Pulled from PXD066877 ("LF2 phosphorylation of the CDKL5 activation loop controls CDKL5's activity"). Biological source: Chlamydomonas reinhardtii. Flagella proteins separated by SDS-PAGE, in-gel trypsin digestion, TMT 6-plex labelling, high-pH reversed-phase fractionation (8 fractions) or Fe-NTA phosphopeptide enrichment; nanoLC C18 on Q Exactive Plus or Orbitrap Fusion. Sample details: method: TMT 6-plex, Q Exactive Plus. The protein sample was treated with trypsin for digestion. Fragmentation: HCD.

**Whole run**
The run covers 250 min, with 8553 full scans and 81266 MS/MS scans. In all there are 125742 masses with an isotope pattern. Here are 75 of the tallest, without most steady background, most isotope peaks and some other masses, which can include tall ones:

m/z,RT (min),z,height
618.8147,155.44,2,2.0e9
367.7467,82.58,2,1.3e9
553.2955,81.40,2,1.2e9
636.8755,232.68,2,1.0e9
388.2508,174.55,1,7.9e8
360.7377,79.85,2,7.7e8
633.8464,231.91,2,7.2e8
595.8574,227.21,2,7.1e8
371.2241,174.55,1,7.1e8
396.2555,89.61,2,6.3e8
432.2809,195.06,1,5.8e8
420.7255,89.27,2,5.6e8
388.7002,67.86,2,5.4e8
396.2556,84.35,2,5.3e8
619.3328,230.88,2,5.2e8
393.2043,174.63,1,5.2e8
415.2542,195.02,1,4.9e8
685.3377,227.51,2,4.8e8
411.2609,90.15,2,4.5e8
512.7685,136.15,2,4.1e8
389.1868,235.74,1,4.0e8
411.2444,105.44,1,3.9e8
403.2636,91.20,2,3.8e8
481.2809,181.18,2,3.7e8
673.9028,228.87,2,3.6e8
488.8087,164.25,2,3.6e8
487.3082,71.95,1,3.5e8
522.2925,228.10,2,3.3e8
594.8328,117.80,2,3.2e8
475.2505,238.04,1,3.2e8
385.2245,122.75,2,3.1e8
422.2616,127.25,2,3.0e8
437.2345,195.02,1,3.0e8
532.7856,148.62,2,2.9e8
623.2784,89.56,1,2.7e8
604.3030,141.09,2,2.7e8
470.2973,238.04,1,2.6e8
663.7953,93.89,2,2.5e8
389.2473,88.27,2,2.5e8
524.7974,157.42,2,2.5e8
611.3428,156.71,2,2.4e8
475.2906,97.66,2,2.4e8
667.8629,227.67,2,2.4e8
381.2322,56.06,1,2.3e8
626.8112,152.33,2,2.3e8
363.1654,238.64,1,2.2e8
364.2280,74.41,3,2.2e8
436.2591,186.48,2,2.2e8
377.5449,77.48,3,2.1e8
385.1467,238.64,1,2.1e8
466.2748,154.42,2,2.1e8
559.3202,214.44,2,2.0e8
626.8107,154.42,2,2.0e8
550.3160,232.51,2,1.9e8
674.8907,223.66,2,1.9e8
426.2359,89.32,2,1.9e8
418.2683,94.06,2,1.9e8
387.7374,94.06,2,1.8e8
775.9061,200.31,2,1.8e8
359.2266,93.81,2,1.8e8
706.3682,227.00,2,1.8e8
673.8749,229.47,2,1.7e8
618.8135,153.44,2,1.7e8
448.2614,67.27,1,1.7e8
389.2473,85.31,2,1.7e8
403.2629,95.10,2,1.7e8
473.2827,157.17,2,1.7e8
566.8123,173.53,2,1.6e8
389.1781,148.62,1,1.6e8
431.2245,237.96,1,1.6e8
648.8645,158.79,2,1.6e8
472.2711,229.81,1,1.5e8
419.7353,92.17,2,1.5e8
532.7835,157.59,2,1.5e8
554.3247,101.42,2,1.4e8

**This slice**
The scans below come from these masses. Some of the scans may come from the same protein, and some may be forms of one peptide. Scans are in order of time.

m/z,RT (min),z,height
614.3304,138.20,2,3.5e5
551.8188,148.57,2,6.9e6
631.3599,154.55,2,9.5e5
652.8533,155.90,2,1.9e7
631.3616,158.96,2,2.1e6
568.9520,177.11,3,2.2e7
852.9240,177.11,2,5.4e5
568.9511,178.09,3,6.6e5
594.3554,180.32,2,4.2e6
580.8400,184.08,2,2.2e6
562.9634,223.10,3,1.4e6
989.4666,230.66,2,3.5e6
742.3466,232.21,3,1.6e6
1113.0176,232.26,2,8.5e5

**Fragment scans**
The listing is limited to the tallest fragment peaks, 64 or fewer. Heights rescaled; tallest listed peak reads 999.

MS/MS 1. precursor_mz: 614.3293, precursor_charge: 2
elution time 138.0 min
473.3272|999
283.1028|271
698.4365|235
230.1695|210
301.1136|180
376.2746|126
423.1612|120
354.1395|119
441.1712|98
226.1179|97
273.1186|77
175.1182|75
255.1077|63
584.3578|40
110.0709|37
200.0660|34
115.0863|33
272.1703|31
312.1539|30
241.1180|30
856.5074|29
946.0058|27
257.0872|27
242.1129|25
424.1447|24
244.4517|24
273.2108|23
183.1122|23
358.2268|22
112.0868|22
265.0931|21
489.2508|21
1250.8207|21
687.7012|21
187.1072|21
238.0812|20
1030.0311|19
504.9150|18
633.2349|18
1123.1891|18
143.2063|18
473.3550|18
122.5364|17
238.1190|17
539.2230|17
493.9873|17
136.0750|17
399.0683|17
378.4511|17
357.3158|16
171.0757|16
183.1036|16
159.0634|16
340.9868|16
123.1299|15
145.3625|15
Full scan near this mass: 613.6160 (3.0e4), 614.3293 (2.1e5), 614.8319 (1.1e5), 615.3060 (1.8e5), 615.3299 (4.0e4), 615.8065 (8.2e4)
Marked peaks: none made
Proposed peptide: no reliable match

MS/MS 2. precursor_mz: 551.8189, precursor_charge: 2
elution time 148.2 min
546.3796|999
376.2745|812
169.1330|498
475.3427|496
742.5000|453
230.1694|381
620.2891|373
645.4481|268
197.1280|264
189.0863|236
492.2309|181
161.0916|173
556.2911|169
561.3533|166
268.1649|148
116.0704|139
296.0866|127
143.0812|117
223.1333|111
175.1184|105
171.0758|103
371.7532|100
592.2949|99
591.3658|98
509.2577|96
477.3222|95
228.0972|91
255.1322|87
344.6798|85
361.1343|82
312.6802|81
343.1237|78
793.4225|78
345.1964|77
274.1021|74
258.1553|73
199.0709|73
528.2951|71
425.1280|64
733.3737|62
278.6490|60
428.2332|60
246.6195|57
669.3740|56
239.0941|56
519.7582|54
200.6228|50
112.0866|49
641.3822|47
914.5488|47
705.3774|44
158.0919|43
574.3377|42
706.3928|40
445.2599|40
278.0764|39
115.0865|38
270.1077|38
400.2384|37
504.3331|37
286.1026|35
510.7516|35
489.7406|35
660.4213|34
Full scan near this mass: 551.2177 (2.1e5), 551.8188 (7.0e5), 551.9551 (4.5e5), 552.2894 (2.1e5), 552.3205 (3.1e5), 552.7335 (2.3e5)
Marked peaks: 376.2745 y1 +K[TMT6plex], 475.3427 y2 +V, 546.3796 y3 +A, 645.4481 y4 +V, 742.5000 y5 +P, 371.7532 y5 2+, 914.5488 y7 +GD, 189.0863 b2 +ST, 361.1343 b4 +GD, 171.0758 b2-H2O, 228.0972 b3-H2O, 343.1237 b4-H2O, 161.0916 a2, 169.1330 internal PV-CO, 197.1280 internal PV, 268.1649 internal PVA, 270.1077 internal GDP, 274.1021 internal TGD, 230.1694 tag ion
Proposed peptide: STGDPVAVK[TMT6plex]
Estimated confidence: 99%

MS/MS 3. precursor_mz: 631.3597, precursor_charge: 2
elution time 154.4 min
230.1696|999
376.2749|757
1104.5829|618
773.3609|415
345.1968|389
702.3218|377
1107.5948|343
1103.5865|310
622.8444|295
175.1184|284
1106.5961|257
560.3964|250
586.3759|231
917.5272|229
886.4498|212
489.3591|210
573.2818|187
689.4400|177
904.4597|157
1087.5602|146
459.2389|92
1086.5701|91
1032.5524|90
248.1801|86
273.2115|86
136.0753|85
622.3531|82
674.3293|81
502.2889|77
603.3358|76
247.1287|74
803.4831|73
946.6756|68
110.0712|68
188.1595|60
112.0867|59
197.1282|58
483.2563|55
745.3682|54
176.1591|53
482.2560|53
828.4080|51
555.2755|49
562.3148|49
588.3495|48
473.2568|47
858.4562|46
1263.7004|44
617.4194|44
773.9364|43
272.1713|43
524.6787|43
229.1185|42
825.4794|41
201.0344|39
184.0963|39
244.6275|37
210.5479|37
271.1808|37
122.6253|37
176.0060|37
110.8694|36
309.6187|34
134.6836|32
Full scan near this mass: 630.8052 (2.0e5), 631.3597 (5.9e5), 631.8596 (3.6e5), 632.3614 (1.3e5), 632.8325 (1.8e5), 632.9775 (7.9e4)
Marked peaks: 376.2749 y1 +K[TMT6plex], 489.3591 y2 +L, 560.3964 y3 +A, 689.4400 y4 +E, 803.4831 y5 +N, 917.5272 y6 +N, 345.1968 b1 +[TMT6plex]-N[Deamidated], 459.2389 b2 +N, 573.2818 b3 +N, 702.3218 b4 +E, 773.3609 b5 +A, 886.4498 b6 +L, 555.2755 b3-H2O, 674.3293 a4, 745.3682 a5, 858.4562 a6, 622.3531 parent-H2O 2+, 622.8444 parent-NH3 2+, 230.1696 tag ion
Proposed peptide: [TMT6plex]-N[Deamidated]NNEALK[TMT6plex]
Estimated confidence: 99%

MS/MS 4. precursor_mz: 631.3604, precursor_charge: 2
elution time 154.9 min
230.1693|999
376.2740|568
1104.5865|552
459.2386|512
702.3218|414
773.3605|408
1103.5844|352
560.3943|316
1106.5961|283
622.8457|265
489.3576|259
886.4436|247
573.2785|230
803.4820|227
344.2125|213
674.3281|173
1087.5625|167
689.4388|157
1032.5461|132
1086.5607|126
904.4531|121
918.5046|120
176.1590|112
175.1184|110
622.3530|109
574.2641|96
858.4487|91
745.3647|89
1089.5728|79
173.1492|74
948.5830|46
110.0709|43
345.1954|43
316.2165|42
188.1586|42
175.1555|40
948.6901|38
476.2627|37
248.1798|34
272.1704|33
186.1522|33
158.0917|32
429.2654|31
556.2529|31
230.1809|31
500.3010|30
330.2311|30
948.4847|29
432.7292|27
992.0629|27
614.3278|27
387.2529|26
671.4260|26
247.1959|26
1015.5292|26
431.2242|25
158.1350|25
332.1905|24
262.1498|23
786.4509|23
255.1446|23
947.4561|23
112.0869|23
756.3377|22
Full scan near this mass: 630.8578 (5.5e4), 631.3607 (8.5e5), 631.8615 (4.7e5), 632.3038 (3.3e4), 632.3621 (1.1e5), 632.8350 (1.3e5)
The same precursor as scan 3. A modification may sit on another residue here, which would move the fragments between the two sites. Shared peaks include scan 3's b4, b5, b6, y1, y2, y3, y4 and y5.
Marked peaks: 376.2740 y1 +K[TMT6plex], 489.3576 y2 +L, 560.3943 y3 +A, 689.4388 y4 +E, 803.4820 y5 +N, 918.5046 y6 +N[Deamidated], 344.2125 b1 +[TMT6plex]-N, 459.2386 b2 +N[Deamidated], 573.2785 b3 +N, 702.3218 b4 +E, 773.3605 b5 +A, 886.4436 b6 +L, 671.4260 y4-H2O, 786.4509 y5-NH3, 556.2529 b3-NH3, 756.3377 b5-NH3, 316.2165 a1, 674.3281 a4, 745.3647 a5, 858.4487 a6, 622.3530 parent-H2O 2+, 622.8457 parent-NH3 2+, 230.1693 tag ion
Proposed peptide: [TMT6plex]-NN[Deamidated]NEALK[TMT6plex]
Estimated confidence: 99%

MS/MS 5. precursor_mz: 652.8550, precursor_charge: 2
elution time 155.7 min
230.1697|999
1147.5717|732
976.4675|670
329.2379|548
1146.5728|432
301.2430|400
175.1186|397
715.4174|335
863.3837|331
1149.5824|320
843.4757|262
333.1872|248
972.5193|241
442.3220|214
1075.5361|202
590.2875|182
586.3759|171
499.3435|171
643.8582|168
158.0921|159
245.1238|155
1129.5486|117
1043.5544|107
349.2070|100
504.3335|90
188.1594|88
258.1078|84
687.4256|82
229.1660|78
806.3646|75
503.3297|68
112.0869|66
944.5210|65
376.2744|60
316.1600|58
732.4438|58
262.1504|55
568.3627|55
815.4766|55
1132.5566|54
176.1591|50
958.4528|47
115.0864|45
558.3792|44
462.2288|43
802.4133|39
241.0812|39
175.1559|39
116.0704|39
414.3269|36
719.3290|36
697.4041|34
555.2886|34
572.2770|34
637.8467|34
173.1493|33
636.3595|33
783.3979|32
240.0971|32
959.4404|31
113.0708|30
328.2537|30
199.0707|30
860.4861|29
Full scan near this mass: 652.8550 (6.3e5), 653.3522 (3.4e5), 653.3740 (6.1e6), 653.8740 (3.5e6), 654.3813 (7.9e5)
Marked peaks: 175.1186 y1 +R, 262.1504 y2 +S, 333.1872 y3 +A, 462.2288 y4 +E, 590.2875 y5 +Q, 719.3290 y6 +E, 806.3646 y7 +S, 863.3837 y8 +G, 976.4675 y9 +L, 329.2379 b1 +[TMT6plex]-V, 442.3220 b2 +L, 499.3435 b3 +G, 586.3759 b4 +S, 715.4174 b5 +E, 843.4757 b6 +Q, 972.5193 b7 +E, 1043.5544 b8 +A, 158.0921 y1-NH3, 245.1238 y2-NH3, 316.1600 y3-NH3, 572.2770 y5-H2O, 958.4528 y9-H2O, 959.4404 y9-NH3, 568.3627 b4-H2O, 697.4041 b5-H2O, 301.2430 a1, 414.3269 a2, 558.3792 a4, 687.4256 a5, 815.4766 a6, 944.5210 a7, 240.0971 internal EQ-H2O, 258.1078 internal EQ, 112.0869 imm(R-NH3), 230.1697 tag ion
Proposed peptide: [TMT6plex]-VLGSEQEASR
Estimated confidence: 99%

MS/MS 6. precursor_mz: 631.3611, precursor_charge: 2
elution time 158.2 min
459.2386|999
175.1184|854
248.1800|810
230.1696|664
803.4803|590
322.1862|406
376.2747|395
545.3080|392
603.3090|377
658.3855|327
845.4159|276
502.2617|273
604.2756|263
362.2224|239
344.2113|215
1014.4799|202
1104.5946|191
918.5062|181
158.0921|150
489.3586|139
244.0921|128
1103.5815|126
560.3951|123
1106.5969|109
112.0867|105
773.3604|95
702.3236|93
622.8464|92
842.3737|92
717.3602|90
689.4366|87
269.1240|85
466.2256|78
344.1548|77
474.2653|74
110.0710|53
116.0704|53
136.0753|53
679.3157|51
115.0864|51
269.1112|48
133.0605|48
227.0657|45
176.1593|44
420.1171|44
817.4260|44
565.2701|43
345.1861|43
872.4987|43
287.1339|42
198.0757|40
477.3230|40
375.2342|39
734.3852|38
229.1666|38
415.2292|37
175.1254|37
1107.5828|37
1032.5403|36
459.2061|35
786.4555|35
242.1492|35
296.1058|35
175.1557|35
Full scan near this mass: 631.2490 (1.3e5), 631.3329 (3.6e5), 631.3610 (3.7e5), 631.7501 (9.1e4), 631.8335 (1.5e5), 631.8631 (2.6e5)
The same precursor as scan 4, but 3 min later. The peaks in common include that scan's b4, b5, y1, y2, y3, y4, y5 and y6.
Marked peaks: 376.2747 y1 +K[TMT6plex], 489.3586 y2 +L, 560.3951 y3 +A, 689.4366 y4 +E, 803.4803 y5 +N, 918.5062 y6 +N[Deamidated], 344.2113 b1 +[TMT6plex]-N, 459.2386 b2 +N[Deamidated], 702.3236 b4 +NE, 773.3604 b5 +A, 786.4555 y5-NH3, 622.8464 parent-NH3 2+, 230.1696 tag ion
Proposed peptide: [TMT6plex]-NN[Deamidated]NEALK[TMT6plex]
Estimated confidence: 99%

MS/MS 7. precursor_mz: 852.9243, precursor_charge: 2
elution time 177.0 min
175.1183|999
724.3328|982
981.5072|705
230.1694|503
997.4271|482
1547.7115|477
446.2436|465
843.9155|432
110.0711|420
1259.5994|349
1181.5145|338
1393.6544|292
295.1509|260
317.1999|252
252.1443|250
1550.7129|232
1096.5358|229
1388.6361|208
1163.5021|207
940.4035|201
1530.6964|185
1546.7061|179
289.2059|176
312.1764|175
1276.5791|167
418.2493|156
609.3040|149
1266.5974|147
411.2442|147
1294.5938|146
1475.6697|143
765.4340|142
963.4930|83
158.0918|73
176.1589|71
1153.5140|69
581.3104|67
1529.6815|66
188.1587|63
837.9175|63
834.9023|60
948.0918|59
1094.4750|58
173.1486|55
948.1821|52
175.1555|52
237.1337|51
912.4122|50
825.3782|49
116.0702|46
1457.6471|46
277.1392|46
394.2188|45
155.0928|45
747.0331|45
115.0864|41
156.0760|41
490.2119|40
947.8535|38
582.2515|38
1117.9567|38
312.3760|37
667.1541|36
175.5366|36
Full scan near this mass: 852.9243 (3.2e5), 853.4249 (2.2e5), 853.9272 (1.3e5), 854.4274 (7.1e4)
Marked peaks: 175.1183 y1 +R, 312.1764 y2 +H, 411.2442 y3 +V, 765.4340 y7, 981.5072 y9 +ES, 1096.5358 y10 +D, 1259.5994 y11 +Y, 1388.6361 y12 +E, 317.1999 b1 +[TMT6plex]-S, 446.2436 b2 +E, 609.3040 b3 +Y, 724.3328 b4 +D, 940.4035 b6 +ES, 997.4271 b7 +G, 1094.4750 b8 +P, 1181.5145 b9 +S, 1294.5938 b10 +I, 1393.6544 b11 +V, 158.0918 y1-NH3, 295.1509 y2-NH3, 394.2188 y3-NH3, 963.4930 y9-H2O, 1163.5021 b9-H2O, 1276.5791 b10-H2O, 289.2059 a1, 418.2493 a2, 581.3104 a3, 912.4122 a6, 1153.5140 a9, 1266.5974 a10, 843.9155 parent-H2O 2+, 237.1337 internal VH, 110.0711 imm(H), 230.1694 tag ion
Proposed peptide: [TMT6plex]-SEYDESGPSIVHR
Estimated confidence: 99%

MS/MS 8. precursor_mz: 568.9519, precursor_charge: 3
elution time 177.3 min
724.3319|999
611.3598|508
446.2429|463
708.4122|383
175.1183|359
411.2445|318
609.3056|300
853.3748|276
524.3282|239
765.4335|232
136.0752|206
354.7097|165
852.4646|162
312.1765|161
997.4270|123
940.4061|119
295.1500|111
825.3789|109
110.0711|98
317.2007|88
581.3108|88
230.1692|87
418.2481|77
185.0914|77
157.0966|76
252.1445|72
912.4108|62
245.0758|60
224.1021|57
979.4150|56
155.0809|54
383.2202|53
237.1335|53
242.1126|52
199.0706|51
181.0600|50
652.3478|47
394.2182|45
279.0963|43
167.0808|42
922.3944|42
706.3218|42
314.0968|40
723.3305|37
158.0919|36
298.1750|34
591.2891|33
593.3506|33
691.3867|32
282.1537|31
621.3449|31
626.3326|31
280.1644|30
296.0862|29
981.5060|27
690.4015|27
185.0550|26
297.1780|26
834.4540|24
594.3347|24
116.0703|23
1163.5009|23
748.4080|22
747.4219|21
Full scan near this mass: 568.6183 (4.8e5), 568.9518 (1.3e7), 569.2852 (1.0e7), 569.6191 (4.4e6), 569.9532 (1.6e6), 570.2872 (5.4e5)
Same neutral mass as scan 7, in a different charge state and at about the same time. The peaks in common include that scan's b4, b6, b7, y1, y2, y3, y7 and y9.
Marked peaks: 175.1183 y1 +R, 312.1765 y2 +H, 411.2445 y3 +V, 524.3282 y4 +I, 611.3598 y5 +S, 708.4122 y6 +P, 354.7097 y6 2+, 765.4335 y7 +G, 383.2202 y7 2+, 852.4646 y8 +S, 981.5060 y9 +E, 317.2007 b1 +[TMT6plex]-S, 446.2429 b2 +E, 609.3056 b3 +Y, 724.3319 b4 +D, 853.3748 b5 +E, 940.4061 b6 +S, 997.4270 b7 +G, 158.0919 y1-NH3, 295.1500 y2-NH3, 394.2182 y3-NH3, 593.3506 y5-H2O, 594.3347 y5-NH3, 297.1780 y5-H2O 2+, 690.4015 y6-H2O, 691.3867 y6-NH3, 747.4219 y7-H2O, 748.4080 y7-NH3, 834.4540 y8-H2O, 591.2891 b3-H2O, 706.3218 b4-H2O, 922.3944 b6-H2O, 979.4150 b7-H2O, 1163.5009 b9-H2O, 418.2481 a2, 581.3108 a3, 825.3789 a5, 912.4108 a6, 155.0809 internal GP, 157.0966 internal PS-CO, 167.0808 internal PS-H2O, 185.0914 internal PS, 224.1021 internal SGP-H2O, 237.1335 internal VH, 242.1126 internal SGP, 245.0758 internal DE, 279.0963 internal YD, 280.1644 internal PSI-H2O, 298.1750 internal PSI, 110.0711 imm(H), 136.0752 imm(Y), 230.1692 tag ion
Proposed peptide: [TMT6plex]-SEYDESGPSIVHR
Estimated confidence: 99%

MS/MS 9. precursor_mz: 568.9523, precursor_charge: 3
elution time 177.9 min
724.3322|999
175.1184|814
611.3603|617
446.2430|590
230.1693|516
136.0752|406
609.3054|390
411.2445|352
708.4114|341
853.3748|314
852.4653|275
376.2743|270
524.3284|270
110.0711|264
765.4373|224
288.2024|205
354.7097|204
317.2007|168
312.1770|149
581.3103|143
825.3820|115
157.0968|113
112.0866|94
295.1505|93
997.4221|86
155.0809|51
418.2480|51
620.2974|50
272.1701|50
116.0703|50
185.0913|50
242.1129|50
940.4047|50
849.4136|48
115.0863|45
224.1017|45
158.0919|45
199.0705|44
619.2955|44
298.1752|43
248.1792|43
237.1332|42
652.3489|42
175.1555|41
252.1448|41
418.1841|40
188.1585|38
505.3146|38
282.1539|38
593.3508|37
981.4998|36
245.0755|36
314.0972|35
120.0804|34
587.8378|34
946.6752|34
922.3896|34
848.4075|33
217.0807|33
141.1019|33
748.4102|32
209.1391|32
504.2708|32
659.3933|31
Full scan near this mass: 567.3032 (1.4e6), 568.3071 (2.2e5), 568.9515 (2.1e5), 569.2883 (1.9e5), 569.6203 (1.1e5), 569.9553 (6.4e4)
The same neutral mass as scan 7, in a different charge state. Shared peaks include scan 7's b4, b6, b7, y1, y2, y3, y7 and y9.
Marked peaks: 175.1184 y1 +R, 312.1770 y2 +H, 411.2445 y3 +V, 524.3284 y4 +I, 611.3603 y5 +S, 708.4114 y6 +P, 354.7097 y6 2+, 765.4373 y7 +G, 852.4653 y8 +S, 981.4998 y9 +E, 317.2007 b1 +[TMT6plex]-S, 446.2430 b2 +E, 609.3054 b3 +Y, 724.3322 b4 +D, 853.3748 b5 +E, 940.4047 b6 +S, 997.4221 b7 +G, 158.0919 y1-NH3, 295.1505 y2-NH3, 593.3508 y5-H2O, 748.4102 y7-NH3, 922.3896 b6-H2O, 418.2480 a2, 581.3103 a3, 825.3820 a5, 155.0809 internal GP, 157.0968 internal PS-CO, 185.0913 internal PS, 199.0705 internal ES-H2O, 209.1391 internal VH-CO, 217.0807 internal ES, 224.1017 internal SGP-H2O, 237.1332 internal VH, 242.1129 internal SGP, 245.0755 internal DE, 298.1752 internal PSI, 110.0711 imm(H), 112.0866 imm(R-NH3), 136.0752 imm(Y), 230.1693 tag ion
Proposed peptide: [TMT6plex]-SEYDESGPSIVHR
Estimated confidence: 99%

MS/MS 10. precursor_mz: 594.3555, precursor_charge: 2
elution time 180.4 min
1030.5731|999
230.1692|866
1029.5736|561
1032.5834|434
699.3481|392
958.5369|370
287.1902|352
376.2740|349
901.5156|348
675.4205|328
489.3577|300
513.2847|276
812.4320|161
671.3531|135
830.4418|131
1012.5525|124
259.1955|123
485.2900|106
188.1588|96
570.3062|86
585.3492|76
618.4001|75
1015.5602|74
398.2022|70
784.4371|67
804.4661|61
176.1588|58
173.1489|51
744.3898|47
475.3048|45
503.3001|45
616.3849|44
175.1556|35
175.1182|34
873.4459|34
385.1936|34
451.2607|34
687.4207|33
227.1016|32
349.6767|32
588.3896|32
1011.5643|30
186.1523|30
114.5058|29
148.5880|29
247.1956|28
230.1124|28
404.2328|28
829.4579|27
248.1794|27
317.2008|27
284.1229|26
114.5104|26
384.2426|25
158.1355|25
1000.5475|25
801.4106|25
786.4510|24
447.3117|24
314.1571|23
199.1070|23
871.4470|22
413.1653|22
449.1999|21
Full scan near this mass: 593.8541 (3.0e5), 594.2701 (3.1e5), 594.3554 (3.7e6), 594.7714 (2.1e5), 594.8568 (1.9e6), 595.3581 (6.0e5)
Marked peaks: 376.2740 y1 +K[TMT6plex], 489.3577 y2 +L, 618.4001 y3 +E, 675.4205 y4 +G, 804.4661 y5 +E, 901.5156 y6 +P, 451.2607 y6 2+, 287.1902 b1 +[TMT6plex]-G, 384.2426 b2 +P, 513.2847 b3 +E, 570.3062 b4 +G, 699.3481 b5 +E, 812.4320 b6 +L, 786.4510 y5-H2O, 259.1955 a1, 485.2900 a3, 671.3531 a5, 784.4371 a6, 585.3492 parent-H2O 2+, 284.1229 internal PEG, 413.1653 internal PEGE, 230.1692 tag ion
Proposed peptide: [TMT6plex]-GPEGELK[TMT6plex]
Estimated confidence: 99%

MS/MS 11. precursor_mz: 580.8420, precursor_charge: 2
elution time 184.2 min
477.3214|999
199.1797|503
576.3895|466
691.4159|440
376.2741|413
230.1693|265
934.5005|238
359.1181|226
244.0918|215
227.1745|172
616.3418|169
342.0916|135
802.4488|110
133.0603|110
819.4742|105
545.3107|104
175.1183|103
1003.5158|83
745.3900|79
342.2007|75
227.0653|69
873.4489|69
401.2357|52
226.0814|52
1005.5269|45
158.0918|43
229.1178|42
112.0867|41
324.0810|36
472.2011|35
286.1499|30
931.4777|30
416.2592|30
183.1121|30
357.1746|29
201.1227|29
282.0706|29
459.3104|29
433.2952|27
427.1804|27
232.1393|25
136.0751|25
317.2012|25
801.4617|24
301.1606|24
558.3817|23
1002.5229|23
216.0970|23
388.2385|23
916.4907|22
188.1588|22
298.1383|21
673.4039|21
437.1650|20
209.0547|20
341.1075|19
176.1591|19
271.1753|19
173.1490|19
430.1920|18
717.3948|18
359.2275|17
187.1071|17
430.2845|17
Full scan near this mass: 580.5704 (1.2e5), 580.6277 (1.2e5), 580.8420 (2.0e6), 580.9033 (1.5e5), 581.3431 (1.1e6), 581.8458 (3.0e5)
Marked peaks: 376.2741 y1 +K[TMT6plex], 477.3214 y2 +T, 576.3895 y3 +V, 691.4159 y4 +D, 819.4742 y5 +Q, 934.5005 y6 +D, 227.1745 b2 +LL, 342.2007 b3 +D, 459.3104 y2-H2O, 558.3817 y3-H2O, 673.4039 y4-H2O, 801.4617 y5-H2O, 802.4488 y5-NH3, 401.2357 y5-H2O 2+, 916.4907 y6-H2O, 199.1797 a2, 183.1121 internal VT-H2O, 201.1227 internal VT, 216.0970 internal DQ-CO, 229.1178 internal LD, 244.0918 internal DQ, 357.1746 internal LDQ, 359.1181 internal DQD, 472.2011 internal LDQD, 230.1693 tag ion
Proposed peptide: LLDQDVTK[TMT6plex]
Estimated confidence: 99%

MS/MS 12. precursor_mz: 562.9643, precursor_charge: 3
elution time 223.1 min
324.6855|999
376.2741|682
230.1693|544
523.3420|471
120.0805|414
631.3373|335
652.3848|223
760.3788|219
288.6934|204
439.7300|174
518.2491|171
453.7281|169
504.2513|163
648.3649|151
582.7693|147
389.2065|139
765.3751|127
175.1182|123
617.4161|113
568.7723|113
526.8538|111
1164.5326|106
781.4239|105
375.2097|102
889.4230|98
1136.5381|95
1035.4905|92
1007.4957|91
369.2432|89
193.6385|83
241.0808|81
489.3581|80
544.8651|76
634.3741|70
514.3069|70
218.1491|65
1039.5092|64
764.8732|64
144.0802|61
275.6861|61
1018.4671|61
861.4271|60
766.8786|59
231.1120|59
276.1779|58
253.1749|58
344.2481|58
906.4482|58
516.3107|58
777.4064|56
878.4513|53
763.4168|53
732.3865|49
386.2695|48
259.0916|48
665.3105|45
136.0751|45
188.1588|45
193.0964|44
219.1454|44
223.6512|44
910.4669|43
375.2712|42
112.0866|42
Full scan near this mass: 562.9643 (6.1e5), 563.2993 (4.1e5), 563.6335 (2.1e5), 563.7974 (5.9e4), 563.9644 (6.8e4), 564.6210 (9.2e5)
Marked peaks: 376.2741 y1 +K[TMT6plex], 523.3420 y2 +F, 652.3848 y3 +E, 781.4239 y4 +E, 910.4669 y5 +E, 1039.5092 y6 +E, 386.2695 b1 +[TMT6plex]-R, 193.6385 b1 2+, 648.3649 b3 +FD, 324.6855 b3 2+, 777.4064 b4 +E, 389.2065 b4 2+, 906.4482 b5 +E, 453.7281 b5 2+, 1035.4905 b6 +E, 518.2491 b6 2+, 1164.5326 b7 +E, 582.7693 b7 2+, 634.3741 y3-H2O, 763.4168 y4-H2O, 568.7723 y7-H2O 2+, 516.3107 b2-NH3, 631.3373 b3-NH3, 760.3788 b4-NH3, 889.4230 b5-NH3, 1018.4671 b6-NH3, 878.4513 a5, 1007.4957 a6, 1136.5381 a7, 241.0808 internal EE-H2O, 259.0916 internal EE, 112.0866 imm(R-NH3), 120.0805 imm(F), 230.1693 tag ion
Proposed peptide: [TMT6plex]-RFDEEEEFK[TMT6plex]
Estimated confidence: 99%

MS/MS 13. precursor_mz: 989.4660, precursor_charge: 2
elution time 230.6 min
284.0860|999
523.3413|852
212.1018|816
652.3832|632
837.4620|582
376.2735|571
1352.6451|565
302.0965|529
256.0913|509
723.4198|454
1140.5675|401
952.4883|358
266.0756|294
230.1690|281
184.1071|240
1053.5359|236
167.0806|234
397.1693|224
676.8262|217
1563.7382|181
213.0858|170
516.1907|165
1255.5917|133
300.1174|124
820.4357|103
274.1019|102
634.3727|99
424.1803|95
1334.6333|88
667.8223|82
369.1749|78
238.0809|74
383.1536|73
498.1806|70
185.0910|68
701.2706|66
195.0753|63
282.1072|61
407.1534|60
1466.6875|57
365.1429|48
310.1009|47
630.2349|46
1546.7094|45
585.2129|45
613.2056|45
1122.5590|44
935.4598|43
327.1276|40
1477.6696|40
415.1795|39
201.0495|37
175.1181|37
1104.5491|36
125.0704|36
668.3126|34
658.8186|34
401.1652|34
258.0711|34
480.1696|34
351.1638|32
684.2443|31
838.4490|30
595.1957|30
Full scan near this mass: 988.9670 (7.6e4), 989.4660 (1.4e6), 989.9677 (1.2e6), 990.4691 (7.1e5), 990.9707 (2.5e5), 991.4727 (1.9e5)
Marked peaks: none made
Proposed peptide: none found

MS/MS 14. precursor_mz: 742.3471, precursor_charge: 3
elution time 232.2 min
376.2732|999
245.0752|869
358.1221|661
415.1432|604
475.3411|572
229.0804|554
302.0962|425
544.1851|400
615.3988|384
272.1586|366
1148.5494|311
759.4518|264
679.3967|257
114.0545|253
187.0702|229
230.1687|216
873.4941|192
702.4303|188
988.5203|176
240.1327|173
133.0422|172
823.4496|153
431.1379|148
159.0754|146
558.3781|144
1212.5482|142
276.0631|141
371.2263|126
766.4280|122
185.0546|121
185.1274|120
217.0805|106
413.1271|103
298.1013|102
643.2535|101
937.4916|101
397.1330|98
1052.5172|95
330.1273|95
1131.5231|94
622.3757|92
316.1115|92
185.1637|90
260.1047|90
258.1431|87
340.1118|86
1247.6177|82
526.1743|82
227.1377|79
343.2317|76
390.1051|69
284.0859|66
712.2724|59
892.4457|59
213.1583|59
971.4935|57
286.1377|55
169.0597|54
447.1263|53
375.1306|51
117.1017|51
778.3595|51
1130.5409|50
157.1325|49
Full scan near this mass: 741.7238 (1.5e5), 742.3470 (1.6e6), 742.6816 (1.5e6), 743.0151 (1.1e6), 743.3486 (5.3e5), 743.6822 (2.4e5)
Marked peaks: 376.2732 y1 +K[TMT6plex], 475.3411 y2 +V, 622.3757 y3 +M[Oxidation], 679.3967 y4 +G, 766.4280 y5 +S, 823.4496 y6 +G, 937.4916 y7 +N, 1052.5172 y8 +D, 1212.5482 y9 +C[Carbamidomethyl], 114.0545 b1 +[Acetyl]-A, 229.0804 b2 +D, 358.1221 b3 +E, 415.1432 b4 +G, 544.1851 b5 +E, 643.2535 b6 +V, 558.3781 y3-CH4SO, 615.3988 y4-CH4SO, 702.4303 y5-CH4SO, 759.4518 y6-CH4SO, 873.4941 y7-CH4SO, 988.5203 y8-CH4SO, 1148.5494 y9-CH4SO, 1247.6177 y10-CH4SO, 340.1118 b3-H2O, 397.1330 b4-H2O, 526.1743 b5-H2O, 712.2724 b7-H2O, 330.1273 a3, 157.1325 internal AL-CO, 159.0754 internal SA, 169.0597 internal EG-H2O, 185.1274 internal AL, 185.1637 internal LV-CO, 187.0702 internal EG, 213.1583 internal LV, 217.0805 internal DE-CO, 240.1327 internal VSA-H2O, 245.0752 internal DE, 258.1431 internal VSA, 260.1047 internal VC[Carbamidomethyl], 272.1586 internal SAL, 276.0631 internal C[Carbamidomethyl]D, 284.0859 internal DEG-H2O, 286.1377 internal GEV, 298.1013 internal EGE-H2O, 302.0962 internal DEG, 316.1115 internal EGE, 371.2263 internal VSAL, 375.1306 internal VC[Carbamidomethyl]D, 390.1051 internal C[Carbamidomethyl]DN, 431.1379 internal DEGE, 447.1263 internal C[Carbamidomethyl]DNG, 133.0422 imm(C(cam)), 230.1687 tag ion
Proposed peptide: [Acetyl]-ADEGEVSALVC[Carbamidomethyl]DNGSGM[Oxidation]VK[TMT6plex]
Estimated confidence: 99%

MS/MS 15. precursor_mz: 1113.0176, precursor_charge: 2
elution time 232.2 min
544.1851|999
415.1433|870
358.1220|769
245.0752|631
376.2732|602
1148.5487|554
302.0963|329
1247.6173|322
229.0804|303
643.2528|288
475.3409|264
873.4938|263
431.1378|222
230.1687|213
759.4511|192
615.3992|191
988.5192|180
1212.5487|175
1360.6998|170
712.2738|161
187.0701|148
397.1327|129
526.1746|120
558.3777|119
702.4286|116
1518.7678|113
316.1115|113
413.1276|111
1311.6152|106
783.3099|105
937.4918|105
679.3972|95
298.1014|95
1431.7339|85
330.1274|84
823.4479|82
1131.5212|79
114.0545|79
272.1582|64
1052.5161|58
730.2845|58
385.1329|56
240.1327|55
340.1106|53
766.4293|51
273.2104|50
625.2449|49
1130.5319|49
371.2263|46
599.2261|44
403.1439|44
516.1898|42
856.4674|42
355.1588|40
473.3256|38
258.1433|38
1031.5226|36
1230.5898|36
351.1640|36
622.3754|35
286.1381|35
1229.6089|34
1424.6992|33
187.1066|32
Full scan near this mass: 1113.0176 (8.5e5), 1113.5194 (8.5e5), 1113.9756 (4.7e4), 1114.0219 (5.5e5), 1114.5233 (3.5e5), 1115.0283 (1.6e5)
Same neutral mass as scan 14, in a different charge state and at about the same time. The peaks in common include that scan's y2, y3, y4, y5, y6, y7, y8 and y9.
Marked peaks: 376.2732 y1 +K[TMT6plex], 475.3409 y2 +V, 622.3754 y3 +M[Oxidation], 679.3972 y4 +G, 766.4293 y5 +S, 823.4479 y6 +G, 937.4918 y7 +N, 1052.5161 y8 +D, 1212.5487 y9 +C[Carbamidomethyl], 1311.6152 y10 +V, 1424.6992 y11 +L, 114.0545 b1 +[Acetyl]-A, 229.0804 b2 +D, 358.1220 b3 +E, 415.1433 b4 +G, 544.1851 b5 +E, 643.2528 b6 +V, 730.2845 b7 +S, 558.3777 y3-CH4SO, 615.3992 y4-CH4SO, 702.4286 y5-CH4SO, 759.4511 y6-CH4SO, 873.4938 y7-CH4SO, 988.5192 y8-CH4SO, 1148.5487 y9-CH4SO, 1247.6173 y10-CH4SO, 1360.6998 y11-CH4SO, 1431.7339 y12-CH4SO, 1518.7678 y13-CH4SO, 340.1106 b3-H2O, 397.1327 b4-H2O, 526.1746 b5-H2O, 625.2449 b6-H2O, 712.2738 b7-H2O, 783.3099 b8-H2O, 330.1274 a3, 516.1898 a5, 187.0701 internal EG, 187.1066 internal VS, 240.1327 internal VSA-H2O, 245.0752 internal DE, 258.1433 internal VSA, 272.1582 internal SAL, 286.1381 internal GEV, 298.1014 internal EGE-H2O, 302.0963 internal DEG, 316.1115 internal EGE, 371.2263 internal VSAL, 431.1378 internal DEGE, 230.1687 tag ion
Proposed peptide: [Acetyl]-ADEGEVSALVC[Carbamidomethyl]DNGSGM[Oxidation]VK[TMT6plex]
Estimated confidence: 99%

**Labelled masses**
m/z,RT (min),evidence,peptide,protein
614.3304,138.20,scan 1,not assigned,-
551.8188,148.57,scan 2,STGDPVAVK[TMT6plex],CrCDPK1
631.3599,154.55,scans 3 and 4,[TMT6plex]-N[Deamidated]NNEALK[TMT6plex],CrCDPK1
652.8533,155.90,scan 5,[TMT6plex]-VLGSEQEASR,arginine--tRNA ligase (A0A2K3DV46)
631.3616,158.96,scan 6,[TMT6plex]-NN[Deamidated]NEALK[TMT6plex],CrCDPK1
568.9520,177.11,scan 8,[TMT6plex]-SEYDESGPSIVHR,Actin (P53498)
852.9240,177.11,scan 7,[TMT6plex]-SEYDESGPSIVHR,Actin (P53498)
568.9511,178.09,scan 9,[TMT6plex]-SEYDESGPSIVHR,Actin (P53498)
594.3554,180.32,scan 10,[TMT6plex]-GPEGELK[TMT6plex],CrCDPK1
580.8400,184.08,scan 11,LLDQDVTK[TMT6plex],CrCDPK1
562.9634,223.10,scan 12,[TMT6plex]-RFDEEEEFK[TMT6plex],arginine--tRNA ligase (A0A2K3DV46)
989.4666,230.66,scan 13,not assigned,-
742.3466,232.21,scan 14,[Acetyl]-ADEGEVSALVC[Carbamidomethyl]DNGSGM[Oxidation]VK[TMT6plex],Actin (P53498)
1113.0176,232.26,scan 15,[Acetyl]-ADEGEVSALVC[Carbamidomethyl]DNGSGM[Oxidation]VK[TMT6plex],Actin (P53498)

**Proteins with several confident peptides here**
- Scans 2, 3, 4, 6, 10 and 11: 4 peptides of Calcium-dependent protein kinase (CrCDPK1, A8IHF4). These scans cover residues 48-56, 163-169, 265-272 and 464-470 of its 484 residues.
- Scans 5 and 12: 2 peptides of arginine--tRNA ligase (CHLRE_03g143887v5, A0A2K3DV46). These scans cover residues 222-230 and 560-569 of its 595 residues.
- Scans 7, 8, 9, 14 and 15: 2 peptides of Actin (P53498). These scans cover residues 2-20 and 362-374 of its 377 residues.